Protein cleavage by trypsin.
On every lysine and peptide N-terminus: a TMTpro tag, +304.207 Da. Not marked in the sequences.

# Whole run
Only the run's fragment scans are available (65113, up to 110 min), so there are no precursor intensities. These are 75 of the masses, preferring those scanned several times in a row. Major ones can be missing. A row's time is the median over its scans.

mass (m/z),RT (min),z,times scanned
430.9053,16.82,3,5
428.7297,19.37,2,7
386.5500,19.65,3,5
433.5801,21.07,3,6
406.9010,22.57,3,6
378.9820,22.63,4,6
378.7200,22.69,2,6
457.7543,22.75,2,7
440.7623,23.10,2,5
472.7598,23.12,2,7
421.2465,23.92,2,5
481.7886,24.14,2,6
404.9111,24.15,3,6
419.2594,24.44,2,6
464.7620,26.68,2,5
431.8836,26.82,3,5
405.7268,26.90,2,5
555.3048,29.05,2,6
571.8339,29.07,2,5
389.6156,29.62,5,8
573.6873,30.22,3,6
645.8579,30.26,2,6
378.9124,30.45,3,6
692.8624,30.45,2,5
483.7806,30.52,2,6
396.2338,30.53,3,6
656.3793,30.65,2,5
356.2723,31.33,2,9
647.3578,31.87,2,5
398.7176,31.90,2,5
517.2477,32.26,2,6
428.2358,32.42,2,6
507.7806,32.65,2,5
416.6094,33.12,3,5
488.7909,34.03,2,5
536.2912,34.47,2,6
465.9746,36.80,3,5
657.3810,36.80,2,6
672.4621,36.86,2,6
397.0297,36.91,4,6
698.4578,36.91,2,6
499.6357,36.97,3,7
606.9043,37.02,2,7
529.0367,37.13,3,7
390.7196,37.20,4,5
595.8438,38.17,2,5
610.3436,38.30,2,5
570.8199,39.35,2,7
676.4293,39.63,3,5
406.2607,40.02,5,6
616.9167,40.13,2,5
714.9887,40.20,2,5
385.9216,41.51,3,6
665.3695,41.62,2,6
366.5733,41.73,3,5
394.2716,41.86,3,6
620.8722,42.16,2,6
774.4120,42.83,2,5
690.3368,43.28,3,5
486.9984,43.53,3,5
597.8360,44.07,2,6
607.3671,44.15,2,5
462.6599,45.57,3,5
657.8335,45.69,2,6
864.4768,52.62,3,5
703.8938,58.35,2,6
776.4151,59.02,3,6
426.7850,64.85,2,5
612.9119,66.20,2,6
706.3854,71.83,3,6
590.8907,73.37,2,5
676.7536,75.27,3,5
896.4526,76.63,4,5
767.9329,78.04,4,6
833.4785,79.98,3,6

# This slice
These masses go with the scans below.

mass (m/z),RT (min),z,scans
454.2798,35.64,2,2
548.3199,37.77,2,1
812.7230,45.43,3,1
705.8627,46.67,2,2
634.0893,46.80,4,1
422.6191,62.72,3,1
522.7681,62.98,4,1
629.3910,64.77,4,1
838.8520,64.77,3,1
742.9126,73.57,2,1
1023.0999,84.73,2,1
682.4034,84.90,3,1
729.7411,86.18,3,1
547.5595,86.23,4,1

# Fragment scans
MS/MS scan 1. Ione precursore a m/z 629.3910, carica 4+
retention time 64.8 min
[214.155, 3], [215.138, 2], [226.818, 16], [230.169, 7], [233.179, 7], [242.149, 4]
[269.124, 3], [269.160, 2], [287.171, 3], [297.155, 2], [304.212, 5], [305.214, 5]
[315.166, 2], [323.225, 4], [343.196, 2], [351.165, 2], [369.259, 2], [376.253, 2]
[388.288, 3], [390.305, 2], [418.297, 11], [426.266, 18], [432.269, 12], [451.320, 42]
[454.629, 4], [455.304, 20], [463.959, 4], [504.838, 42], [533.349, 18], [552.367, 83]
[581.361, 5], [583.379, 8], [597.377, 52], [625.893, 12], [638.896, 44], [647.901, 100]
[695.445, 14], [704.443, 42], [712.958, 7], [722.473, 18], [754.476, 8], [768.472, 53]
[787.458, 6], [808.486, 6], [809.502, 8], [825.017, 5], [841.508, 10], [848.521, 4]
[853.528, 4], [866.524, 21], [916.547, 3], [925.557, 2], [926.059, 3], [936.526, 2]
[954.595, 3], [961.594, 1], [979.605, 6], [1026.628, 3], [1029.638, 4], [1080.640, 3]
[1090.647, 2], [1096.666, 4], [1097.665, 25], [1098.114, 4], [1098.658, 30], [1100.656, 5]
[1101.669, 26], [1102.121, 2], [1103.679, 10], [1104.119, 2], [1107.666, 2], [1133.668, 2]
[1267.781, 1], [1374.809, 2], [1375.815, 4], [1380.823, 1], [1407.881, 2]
Identified fragments: 451.32 y1; 552.37 y2; 722.47 y4; 809.50 y5; 866.52 y6; 979.61 y7; 1107.67 y8; 369.26 b1^2; 455.30 b3^2; 504.84 b4^2; 533.35 b5^2; 597.38 b6^2; 647.90 b7^2; 1407.88 b8; 704.44 b8^2; 768.47 b9^2; 825.02 b10^2; 853.53 b11^2; 925.56 b13^2; 848.52 y6-H2O; 961.59 y7-H2O; 1090.65 y8-NH3; 638.90 b7-H2O^2; 916.55 b13-H2O^2; 214.16 internal IQ-CO; 215.14 internal TI; 242.15 internal IQ; 315.17 internal IGSG; 343.20 internal QTI; 305.21 intact tag; 926.06 b13^2+i
Hits: {"KTAVGQTIQIGSGITK": "99%"}

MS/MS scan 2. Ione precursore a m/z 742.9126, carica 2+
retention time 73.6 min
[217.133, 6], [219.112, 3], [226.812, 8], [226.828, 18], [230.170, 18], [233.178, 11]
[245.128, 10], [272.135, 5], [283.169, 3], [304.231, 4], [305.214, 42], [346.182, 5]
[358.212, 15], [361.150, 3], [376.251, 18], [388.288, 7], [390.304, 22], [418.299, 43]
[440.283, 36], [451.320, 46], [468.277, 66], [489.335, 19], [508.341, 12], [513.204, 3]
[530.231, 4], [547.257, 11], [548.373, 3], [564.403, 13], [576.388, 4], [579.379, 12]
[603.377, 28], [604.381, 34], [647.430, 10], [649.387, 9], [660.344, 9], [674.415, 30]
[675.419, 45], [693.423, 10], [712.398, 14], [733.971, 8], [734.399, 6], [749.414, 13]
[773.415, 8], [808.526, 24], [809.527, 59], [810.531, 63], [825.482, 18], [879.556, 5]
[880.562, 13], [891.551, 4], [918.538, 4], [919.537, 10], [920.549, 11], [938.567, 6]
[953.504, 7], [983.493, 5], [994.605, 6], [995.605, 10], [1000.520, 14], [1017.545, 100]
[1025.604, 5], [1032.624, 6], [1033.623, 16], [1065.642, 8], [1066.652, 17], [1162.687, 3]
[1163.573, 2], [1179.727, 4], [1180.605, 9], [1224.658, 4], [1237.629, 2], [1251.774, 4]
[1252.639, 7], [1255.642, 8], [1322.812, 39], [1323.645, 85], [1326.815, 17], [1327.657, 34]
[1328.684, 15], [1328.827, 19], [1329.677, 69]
Identified fragments: 346.18 y3; 547.26 y5; 660.34 y6; 1017.55 y9; 468.28 b1; 712.40 b3; 825.48 b4; 938.57 b5; 1025.60 b6; 272.14 y2-NH3; 530.23 y5-NH3; 1000.52 y9-NH3; 920.55 b5-H2O; 440.28 a1; 734.40 precursor-NH3^2; 358.21 internal PFL; 305.21 intact tag
Hits: {"YPFLLSNGNR": "99%"}
Apparently also in the isolation window: LANAPFIK [z=2] - 451.32 y1; 489.34 b2; 564.40 y2; 603.38 b3; 674.42 b4; 808.53 y4; 879.56 y5; 918.54 b6

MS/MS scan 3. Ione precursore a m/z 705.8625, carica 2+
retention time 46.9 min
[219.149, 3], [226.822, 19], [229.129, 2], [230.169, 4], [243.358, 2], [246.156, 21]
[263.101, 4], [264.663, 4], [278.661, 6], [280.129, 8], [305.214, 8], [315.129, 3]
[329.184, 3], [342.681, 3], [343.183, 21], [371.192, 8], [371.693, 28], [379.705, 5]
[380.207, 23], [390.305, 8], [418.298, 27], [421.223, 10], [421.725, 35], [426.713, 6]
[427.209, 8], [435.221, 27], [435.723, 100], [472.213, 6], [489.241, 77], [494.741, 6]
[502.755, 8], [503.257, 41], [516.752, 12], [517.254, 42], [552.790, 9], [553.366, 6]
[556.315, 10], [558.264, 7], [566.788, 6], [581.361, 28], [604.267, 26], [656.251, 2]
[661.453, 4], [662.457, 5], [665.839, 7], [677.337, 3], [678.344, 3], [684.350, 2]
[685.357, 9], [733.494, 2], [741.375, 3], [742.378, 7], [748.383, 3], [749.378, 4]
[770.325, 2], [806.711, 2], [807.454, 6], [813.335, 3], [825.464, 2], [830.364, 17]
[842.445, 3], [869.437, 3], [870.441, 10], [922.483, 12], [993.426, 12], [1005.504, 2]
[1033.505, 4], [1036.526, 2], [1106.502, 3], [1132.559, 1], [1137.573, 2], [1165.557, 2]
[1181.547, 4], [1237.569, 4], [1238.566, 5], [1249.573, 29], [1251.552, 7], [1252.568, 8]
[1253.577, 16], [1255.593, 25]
Identified fragments: 246.16 y2; 489.24 y4; 604.27 y5; 830.36 y7; 993.43 y8; 418.30 b1; 581.36 b2; 807.45 b4; 922.48 b5; 1036.53 b6; 229.13 y2-NH3; 472.21 y4-NH3; 813.34 y7-NH3; 390.31 a1; 553.37 a2; 315.13 internal NEA; 656.25 internal PEN[Deamidated]NEA; 305.21 intact tag
Hits: {"LYPEN[Deamidated]NEAR": "99%"}

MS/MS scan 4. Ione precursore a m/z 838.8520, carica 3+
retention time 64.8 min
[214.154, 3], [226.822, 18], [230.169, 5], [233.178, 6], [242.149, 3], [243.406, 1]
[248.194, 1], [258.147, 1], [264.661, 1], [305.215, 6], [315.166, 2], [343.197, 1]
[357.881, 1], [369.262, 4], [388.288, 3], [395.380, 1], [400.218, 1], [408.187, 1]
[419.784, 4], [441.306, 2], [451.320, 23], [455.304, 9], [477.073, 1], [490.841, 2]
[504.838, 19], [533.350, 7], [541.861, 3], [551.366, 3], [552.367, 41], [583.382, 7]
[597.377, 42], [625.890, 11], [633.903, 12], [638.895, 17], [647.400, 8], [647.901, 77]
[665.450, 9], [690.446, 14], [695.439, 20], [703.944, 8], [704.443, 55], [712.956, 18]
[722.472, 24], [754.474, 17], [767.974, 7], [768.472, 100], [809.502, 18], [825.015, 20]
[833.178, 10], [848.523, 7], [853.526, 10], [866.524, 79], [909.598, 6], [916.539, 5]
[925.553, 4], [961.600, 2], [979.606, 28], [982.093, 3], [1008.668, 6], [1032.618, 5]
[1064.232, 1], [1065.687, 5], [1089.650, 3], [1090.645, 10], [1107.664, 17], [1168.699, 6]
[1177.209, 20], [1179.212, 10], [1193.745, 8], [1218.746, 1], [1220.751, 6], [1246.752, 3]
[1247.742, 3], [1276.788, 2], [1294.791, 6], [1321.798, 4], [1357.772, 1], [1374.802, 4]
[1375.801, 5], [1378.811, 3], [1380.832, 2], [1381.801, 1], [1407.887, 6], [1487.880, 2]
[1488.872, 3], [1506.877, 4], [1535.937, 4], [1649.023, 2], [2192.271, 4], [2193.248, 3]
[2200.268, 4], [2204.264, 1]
Same neutral mass as scan 1, in a different charge state and at about the same time. Recurring here: scan 1's b13^2, y1, y2, y4, y5, y6, y7 and y8.
Identified fragments: 451.32 y1; 552.37 y2; 665.45 y3; 722.47 y4; 809.50 y5; 866.52 y6; 979.61 y7; 1107.66 y8; 1220.75 y9; 1321.80 y10; 1506.88 y12; 369.26 b1^2; 419.78 b2^2; 909.60 b3; 455.30 b3^2; 1008.67 b4; 504.84 b4^2; 1065.69 b5; 533.35 b5^2; 1193.75 b6; 597.38 b6^2; 1294.79 b7; 647.90 b7^2; 1407.89 b8; 704.44 b8^2; 1535.94 b9; 768.47 b9^2; 1649.02 b10; 825.02 b10^2; 853.53 b11^2; 925.55 b13^2; 982.09 b14^2; 1032.62 b15^2; 961.60 y7-H2O; 1089.65 y8-H2O; 1090.65 y8-NH3; 1488.87 y12-H2O; 1276.79 b7-H2O; 638.90 b7-H2O^2; 695.44 b8-H2O^2; 916.54 b13-H2O^2; 833.18 precursor-NH3^3; 214.15 internal IQ-CO; 242.15 internal IQ; 315.17 internal IGSG; 343.20 internal QTI; 400.22 internal GQTI; 305.22 intact tag
Hits: {"KTAVGQTIQIGSGITK": "99%"}

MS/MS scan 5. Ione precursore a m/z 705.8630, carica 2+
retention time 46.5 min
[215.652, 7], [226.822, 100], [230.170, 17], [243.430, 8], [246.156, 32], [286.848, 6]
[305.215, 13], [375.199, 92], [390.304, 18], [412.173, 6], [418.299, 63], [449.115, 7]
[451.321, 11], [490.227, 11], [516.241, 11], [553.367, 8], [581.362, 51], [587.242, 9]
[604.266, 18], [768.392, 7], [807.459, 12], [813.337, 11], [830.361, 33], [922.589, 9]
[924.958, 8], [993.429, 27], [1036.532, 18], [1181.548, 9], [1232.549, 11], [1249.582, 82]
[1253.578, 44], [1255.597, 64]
Same precursor as scan 3 and at about the same time. A modification may sit on another residue here, which would move the fragments between the two sites. Shared peaks include scan 3's b1, b2, b4, b6, y2, y5, y7 and y8.
Identified fragments: 246.16 y2; 375.20 y3; 490.23 y4; 604.27 y5; 830.36 y7; 993.43 y8; 418.30 b1; 581.36 b2; 807.46 b4; 1036.53 b6; 587.24 y5-NH3; 813.34 y7-NH3; 390.30 a1; 553.37 a2; 305.22 intact tag
Hits: {"LYPENN[Deamidated]EAR": "99%"}

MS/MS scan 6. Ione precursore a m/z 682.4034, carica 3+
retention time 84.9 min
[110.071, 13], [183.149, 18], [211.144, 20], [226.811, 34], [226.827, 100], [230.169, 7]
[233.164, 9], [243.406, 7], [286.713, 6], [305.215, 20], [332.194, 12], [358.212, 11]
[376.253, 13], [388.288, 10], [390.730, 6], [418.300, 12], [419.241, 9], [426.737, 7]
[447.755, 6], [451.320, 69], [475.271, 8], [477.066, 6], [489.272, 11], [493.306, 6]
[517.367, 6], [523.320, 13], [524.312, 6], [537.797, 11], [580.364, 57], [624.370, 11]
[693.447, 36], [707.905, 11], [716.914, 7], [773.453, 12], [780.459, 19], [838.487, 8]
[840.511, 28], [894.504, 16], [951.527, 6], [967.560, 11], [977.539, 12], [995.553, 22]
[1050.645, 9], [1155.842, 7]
Identified fragments: 451.32 y1; 580.36 y2; 693.45 y3; 840.51 y4; 1050.65 y6; 376.25 b1; 523.32 b2; 624.37 b3; 780.46 b5; 894.50 b7; 995.55 b8; 977.54 b8-H2O; 967.56 a8; 183.15 internal PL-CO; 211.14 internal PL; 358.21 internal PLF; 305.22 intact tag
Hits: {"AFTGVGGTPLFIEK": "99%"}

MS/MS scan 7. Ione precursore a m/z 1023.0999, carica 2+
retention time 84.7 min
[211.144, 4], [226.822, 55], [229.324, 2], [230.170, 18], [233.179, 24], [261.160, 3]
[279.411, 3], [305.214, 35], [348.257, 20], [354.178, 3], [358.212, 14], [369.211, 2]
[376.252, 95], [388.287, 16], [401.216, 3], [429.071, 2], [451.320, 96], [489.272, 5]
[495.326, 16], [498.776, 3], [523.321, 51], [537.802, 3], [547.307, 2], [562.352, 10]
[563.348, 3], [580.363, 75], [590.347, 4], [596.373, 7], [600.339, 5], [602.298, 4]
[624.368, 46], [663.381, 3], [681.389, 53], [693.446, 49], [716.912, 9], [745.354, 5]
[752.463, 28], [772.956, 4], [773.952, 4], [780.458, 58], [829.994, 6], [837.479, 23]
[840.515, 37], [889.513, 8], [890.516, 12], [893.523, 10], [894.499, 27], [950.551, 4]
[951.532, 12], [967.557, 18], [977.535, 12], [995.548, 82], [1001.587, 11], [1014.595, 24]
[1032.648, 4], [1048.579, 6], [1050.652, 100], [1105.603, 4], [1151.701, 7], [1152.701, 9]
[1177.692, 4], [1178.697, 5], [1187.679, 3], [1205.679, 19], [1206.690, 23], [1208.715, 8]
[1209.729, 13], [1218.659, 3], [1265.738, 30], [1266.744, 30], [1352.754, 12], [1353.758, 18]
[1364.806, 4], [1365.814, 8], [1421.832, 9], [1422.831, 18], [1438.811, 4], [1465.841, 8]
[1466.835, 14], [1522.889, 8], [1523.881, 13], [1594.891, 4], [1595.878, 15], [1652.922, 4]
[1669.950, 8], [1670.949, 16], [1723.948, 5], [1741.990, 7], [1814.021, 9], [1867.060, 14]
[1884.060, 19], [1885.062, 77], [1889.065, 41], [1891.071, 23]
Same neutral mass as scan 6, in a different charge state and at about the same time. Shared peaks include scan 6's b5, b7, b8, y1, y2, y3, y4 and y6.
Identified fragments: 451.32 y1; 580.36 y2; 693.45 y3; 840.52 y4; 1050.65 y6; 1151.70 y7; 1208.72 y8; 1265.74 y9; 1364.81 y10; 1421.83 y11; 1522.89 y12; 1669.95 y13; 376.25 b1; 523.32 b2; 624.37 b3; 681.39 b4; 780.46 b5; 837.48 b6; 894.50 b7; 995.55 b8; 1205.68 b10; 1352.75 b11; 1465.84 b12; 1594.89 b13; 562.35 y2-H2O; 1032.65 y6-H2O; 1652.92 y13-NH3; 663.38 b4-H2O; 977.54 b8-H2O; 1187.68 b10-H2O; 348.26 a1; 495.33 a2; 596.37 a3; 752.46 a5; 967.56 a8; 1177.69 a10; 1014.60 precursor-NH3^2; 211.14 internal PL; 261.16 internal LF; 358.21 internal PLF; 369.21 internal GTPL; 600.34 internal PLFIE; 305.21 intact tag; 1152.70 y7+i; 1178.70 a10+i; 1206.69 b10+i; 1266.74 y9+i; 1353.76 b11+i; 1466.84 b12+i; 1523.88 y12+i; 1670.95 y13+i
Hits: {"AFTGVGGTPLFIEK": "99%"}

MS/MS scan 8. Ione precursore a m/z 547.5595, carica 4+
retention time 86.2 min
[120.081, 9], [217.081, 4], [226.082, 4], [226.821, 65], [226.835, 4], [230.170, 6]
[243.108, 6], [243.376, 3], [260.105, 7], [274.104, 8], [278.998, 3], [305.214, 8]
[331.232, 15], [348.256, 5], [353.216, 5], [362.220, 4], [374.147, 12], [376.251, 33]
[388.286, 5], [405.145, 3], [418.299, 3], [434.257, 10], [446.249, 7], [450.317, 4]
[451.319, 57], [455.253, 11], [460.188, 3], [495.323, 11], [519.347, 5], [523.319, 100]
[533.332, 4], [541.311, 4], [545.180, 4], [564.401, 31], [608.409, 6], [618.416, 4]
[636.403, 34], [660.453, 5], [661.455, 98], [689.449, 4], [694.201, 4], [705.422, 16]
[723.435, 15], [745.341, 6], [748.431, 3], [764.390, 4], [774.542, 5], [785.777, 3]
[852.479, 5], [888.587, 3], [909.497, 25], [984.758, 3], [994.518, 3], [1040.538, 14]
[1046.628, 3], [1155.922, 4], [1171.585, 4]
Identified fragments: 451.32 y1; 564.40 y2; 661.46 y3; 331.23 y3^2; 774.54 y4; 888.59 y5; 376.25 b1; 523.32 b2; 636.40 b3; 723.44 b4; 852.48 b5; 909.50 b6; 1040.54 b7; 1171.59 b8; 705.42 b4-H2O; 348.26 a1; 495.32 a2; 608.41 a3; 217.08 internal SE; 243.11 internal QN; 260.11 internal MQ; 274.10 internal SEG; 374.15 internal MQN; 405.15 internal SEGM; 120.08 imm F; 305.21 intact tag
Hits: {"AFISEGMMQNLPLK": "99%"}

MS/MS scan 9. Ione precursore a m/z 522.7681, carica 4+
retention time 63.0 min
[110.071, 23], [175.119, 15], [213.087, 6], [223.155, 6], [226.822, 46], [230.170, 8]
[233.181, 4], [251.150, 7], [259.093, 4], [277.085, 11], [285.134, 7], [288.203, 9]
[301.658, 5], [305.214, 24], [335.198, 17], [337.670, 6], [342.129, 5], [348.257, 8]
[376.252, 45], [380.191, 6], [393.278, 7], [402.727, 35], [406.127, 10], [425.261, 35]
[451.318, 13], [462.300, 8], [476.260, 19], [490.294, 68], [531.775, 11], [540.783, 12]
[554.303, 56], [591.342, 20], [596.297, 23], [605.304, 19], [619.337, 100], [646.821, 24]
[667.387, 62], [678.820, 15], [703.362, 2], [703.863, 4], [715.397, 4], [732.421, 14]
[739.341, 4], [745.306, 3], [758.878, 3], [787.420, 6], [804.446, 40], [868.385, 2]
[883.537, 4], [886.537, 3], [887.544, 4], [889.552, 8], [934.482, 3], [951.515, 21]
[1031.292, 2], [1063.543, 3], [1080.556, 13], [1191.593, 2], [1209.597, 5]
Identified fragments: 175.12 y1; 288.20 y2; 425.26 y3; 554.30 y4; 667.39 y5; 804.45 y6; 402.73 y6^2; 951.52 y7; 476.26 y7^2; 1080.56 y8; 540.78 y8^2; 1209.60 y9; 605.30 y9^2; 678.82 y10^2; 376.25 b1; 490.29 b2; 619.34 b3; 732.42 b4; 787.42 y6-NH3; 934.48 y7-NH3; 531.78 y8-H2O^2; 1191.59 y9-H2O; 596.30 y9-H2O^2; 646.82 y10-CH4SO^2; 715.40 b4-NH3; 758.88 b10-H2O^2; 348.26 a1; 462.30 a2; 591.34 a3; 223.16 internal HI-CO; 251.15 internal HI; 259.09 internal EE; 277.09 internal M[Oxidation]E; 285.13 internal FH; 380.19 internal HIE; 406.13 internal M[Oxidation]EE; 110.07 imm H; 305.21 intact tag
Hits: {"ANELM[Oxidation]EEFHIEHLR": "99%"}

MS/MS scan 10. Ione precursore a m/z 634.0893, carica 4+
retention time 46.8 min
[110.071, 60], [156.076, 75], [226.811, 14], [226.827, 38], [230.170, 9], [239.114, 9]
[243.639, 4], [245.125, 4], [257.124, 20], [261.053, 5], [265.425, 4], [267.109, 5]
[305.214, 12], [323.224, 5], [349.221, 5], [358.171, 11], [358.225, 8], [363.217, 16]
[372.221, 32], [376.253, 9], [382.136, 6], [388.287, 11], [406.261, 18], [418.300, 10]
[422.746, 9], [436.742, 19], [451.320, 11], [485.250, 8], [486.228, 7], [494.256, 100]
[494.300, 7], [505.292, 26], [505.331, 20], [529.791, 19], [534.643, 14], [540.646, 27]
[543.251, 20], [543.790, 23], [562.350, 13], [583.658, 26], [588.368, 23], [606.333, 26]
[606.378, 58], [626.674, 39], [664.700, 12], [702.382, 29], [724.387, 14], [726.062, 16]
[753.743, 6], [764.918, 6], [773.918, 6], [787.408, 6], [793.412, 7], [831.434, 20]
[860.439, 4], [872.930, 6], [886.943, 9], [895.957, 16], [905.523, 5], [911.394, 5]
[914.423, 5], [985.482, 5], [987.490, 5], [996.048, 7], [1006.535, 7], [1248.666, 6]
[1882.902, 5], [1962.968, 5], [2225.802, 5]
Identified fragments: 156.08 y1; 257.12 y2; 358.17 y3; 486.23 y5; 543.25 y6; 914.42 y9; 724.39 y11^2; 773.92 y12^2; 831.43 y13^2; 895.96 y14^2; 406.26 b1; 505.33 b2; 606.38 b3; 372.22 b4^2; 436.74 b5^2; 494.26 b6^2; 543.79 b7^2; 540.65 b9^3; 583.66 b10^3; 626.67 b11^3; 996.05 b12^2; 702.38 b14^3; 726.06 b15^3; 239.11 y2-H2O; 764.92 y12-H2O^2; 886.94 y14-H2O^2; 588.37 b3-H2O; 363.22 b4-H2O^2; 485.25 b6-H2O^2; 267.11 internal HE; 382.14 internal HED; 562.35 internal KE; 110.07 imm H; 305.21 intact tag
Hits: {"TVTHEDVTKEELGGATTH": "99%"}

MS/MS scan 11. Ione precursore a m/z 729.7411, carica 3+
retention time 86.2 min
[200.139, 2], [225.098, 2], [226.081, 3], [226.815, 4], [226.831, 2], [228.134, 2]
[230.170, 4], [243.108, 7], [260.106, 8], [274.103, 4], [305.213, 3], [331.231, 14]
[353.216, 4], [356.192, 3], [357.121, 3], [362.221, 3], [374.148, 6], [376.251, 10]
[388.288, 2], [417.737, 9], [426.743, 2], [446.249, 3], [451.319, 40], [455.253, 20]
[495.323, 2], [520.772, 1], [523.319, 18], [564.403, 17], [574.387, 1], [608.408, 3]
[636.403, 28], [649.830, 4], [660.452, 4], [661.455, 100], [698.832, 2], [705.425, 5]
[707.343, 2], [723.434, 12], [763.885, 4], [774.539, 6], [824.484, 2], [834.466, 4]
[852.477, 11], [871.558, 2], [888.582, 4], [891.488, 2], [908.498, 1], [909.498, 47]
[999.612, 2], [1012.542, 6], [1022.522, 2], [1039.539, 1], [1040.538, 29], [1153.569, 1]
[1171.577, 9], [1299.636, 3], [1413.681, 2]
Same neutral mass as scan 8, in a different charge state and at about the same time. Shared peaks include scan 8's b7, b8, y1, y2, y3, y3^2, y4 and y5.
Identified fragments: 451.32 y1; 564.40 y2; 661.46 y3; 331.23 y3^2; 774.54 y4; 888.58 y5; 376.25 b1; 523.32 b2; 636.40 b3; 723.43 b4; 852.48 b5; 909.50 b6; 1040.54 b7; 1171.58 b8; 1299.64 b9; 1413.68 b10; 871.56 y5-NH3; 999.61 y6-NH3; 705.43 b4-H2O; 834.47 b5-H2O; 891.49 b6-H2O; 1022.52 b7-H2O; 1153.57 b8-H2O; 495.32 a2; 608.41 a3; 824.48 a5; 1012.54 a7; 200.14 internal NL-CO; 228.13 internal NL; 243.11 internal QN; 260.11 internal MQ; 274.10 internal SEG; 356.19 internal QNL; 374.15 internal MQN; 305.21 intact tag
Hits: {"AFISEGMMQNLPLK": "99%"}

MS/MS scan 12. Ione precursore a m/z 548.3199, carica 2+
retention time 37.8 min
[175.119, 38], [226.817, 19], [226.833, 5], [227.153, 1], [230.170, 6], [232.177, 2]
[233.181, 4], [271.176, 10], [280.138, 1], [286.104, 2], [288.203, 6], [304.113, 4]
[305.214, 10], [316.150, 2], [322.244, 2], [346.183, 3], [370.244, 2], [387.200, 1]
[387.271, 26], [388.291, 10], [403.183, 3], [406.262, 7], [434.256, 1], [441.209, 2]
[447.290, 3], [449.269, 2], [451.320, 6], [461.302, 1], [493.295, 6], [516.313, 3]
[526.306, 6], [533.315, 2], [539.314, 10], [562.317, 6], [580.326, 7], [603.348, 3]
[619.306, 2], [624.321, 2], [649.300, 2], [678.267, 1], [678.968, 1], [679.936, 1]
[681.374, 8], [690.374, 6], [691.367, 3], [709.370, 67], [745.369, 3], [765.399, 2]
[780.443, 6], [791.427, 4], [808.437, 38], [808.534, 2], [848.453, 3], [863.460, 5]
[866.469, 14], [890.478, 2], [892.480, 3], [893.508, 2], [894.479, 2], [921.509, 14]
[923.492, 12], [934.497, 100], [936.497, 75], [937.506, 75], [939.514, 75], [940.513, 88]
Identified fragments: 175.12 y1; 288.20 y2; 387.27 y3; 516.31 y4; 603.35 y5; 690.37 y6; 406.26 b1; 493.30 b2; 580.33 b3; 709.37 b4; 808.44 b5; 271.18 y2-NH3; 370.24 y3-NH3; 562.32 b3-H2O; 681.37 a4; 780.44 a5; 539.31 precursor-H2O^2; 286.10 internal SSE-H2O; 304.11 internal SSE; 316.15 internal SEV; 403.18 internal SSEV; 305.21 intact tag
Hits: {"TSSEVLR": "99%"}

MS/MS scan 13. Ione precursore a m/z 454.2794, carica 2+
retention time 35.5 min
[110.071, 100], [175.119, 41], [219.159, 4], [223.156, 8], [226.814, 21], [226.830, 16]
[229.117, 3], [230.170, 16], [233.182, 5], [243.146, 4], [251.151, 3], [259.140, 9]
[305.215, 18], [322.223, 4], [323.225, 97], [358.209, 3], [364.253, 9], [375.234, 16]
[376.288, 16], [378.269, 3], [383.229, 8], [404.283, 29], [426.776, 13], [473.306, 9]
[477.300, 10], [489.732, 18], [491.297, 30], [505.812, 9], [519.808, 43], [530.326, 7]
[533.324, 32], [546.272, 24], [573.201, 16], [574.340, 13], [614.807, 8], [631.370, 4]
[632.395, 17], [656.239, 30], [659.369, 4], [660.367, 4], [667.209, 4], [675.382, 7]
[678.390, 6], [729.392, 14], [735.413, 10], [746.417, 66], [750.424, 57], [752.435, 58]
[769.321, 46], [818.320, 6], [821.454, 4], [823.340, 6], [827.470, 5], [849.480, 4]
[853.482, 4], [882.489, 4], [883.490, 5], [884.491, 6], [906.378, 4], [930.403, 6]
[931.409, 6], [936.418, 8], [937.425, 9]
Identified fragments: none made
Hits: no reliable match

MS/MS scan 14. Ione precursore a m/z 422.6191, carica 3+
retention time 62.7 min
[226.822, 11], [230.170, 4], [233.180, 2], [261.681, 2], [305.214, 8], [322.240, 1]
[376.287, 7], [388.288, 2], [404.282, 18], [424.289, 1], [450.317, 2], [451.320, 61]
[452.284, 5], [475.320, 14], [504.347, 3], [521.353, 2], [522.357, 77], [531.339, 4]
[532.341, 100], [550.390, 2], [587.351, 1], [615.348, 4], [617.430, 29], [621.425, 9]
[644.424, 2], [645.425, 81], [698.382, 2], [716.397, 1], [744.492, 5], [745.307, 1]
Identified fragments: 451.32 y1; 522.36 y2; 261.68 y2^2; 621.43 y3; 404.28 b1; 475.32 b2; 532.34 b3; 645.43 b4; 744.49 b5; 376.29 a1; 504.35 a3; 617.43 a4; 305.21 intact tag
Hits: {"VAGLVAK": "99%"}

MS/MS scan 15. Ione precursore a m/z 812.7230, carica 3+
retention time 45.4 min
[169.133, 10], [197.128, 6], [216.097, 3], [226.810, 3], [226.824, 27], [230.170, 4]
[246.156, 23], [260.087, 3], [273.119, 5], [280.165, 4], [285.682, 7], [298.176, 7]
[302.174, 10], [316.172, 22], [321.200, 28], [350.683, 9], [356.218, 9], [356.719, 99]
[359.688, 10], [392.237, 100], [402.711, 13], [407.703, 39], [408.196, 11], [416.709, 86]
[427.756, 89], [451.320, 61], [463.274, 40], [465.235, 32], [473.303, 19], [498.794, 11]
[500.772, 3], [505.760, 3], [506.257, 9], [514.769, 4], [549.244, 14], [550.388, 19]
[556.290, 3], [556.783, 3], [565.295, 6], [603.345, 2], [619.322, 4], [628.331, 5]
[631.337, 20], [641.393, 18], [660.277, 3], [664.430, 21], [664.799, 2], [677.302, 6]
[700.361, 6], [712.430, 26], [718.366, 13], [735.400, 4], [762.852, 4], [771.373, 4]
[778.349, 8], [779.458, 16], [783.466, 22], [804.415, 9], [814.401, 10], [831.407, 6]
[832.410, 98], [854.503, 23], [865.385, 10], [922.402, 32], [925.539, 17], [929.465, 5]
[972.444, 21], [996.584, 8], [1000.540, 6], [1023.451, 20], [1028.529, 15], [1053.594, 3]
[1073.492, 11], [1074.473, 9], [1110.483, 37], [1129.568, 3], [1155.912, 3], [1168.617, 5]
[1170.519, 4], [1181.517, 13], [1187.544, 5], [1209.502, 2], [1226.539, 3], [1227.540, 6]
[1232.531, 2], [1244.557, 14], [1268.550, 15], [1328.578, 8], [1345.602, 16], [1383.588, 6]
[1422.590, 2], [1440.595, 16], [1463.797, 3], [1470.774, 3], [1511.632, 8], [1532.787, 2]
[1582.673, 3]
Identified fragments: 246.16 y2; 549.24 y5; 677.30 y6; 778.35 y7; 865.39 y8; 922.40 y9; 1023.45 y10; 1110.48 y11; 1181.52 y12; 1268.55 y13; 1383.59 y14; 1440.60 y15; 1511.63 y16; 1582.67 y17; 473.30 b2; 641.39 b4; 712.43 b5; 783.47 b6; 854.50 b7; 925.54 b8; 996.58 b9; 1053.59 b10; 1168.62 b11; 660.28 y6-NH3; 1422.59 y15-H2O; 260.09 internal GDS
Hits: {"PAPAAAAAAGDSASTGSTQGMDAR": "90%"}

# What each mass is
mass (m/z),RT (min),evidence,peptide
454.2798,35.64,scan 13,unknown
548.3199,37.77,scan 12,TSSEVLR
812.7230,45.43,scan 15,PAPAAAAAAGDSASTGSTQGMDAR
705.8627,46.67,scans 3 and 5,LYPEN[Deamidated]NEAR
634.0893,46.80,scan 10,TVTHEDVTKEELGGATTH
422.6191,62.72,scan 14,VAGLVAK
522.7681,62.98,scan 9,ANELM[Oxidation]EEFHIEHLR
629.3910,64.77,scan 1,KTAVGQTIQIGSGITK
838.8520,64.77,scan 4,KTAVGQTIQIGSGITK
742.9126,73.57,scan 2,YPFLLSNGNR
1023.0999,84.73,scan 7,AFTGVGGTPLFIEK
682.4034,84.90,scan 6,AFTGVGGTPLFIEK
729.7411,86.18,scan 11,AFISEGMMQNLPLK
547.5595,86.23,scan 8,AFISEGMMQNLPLK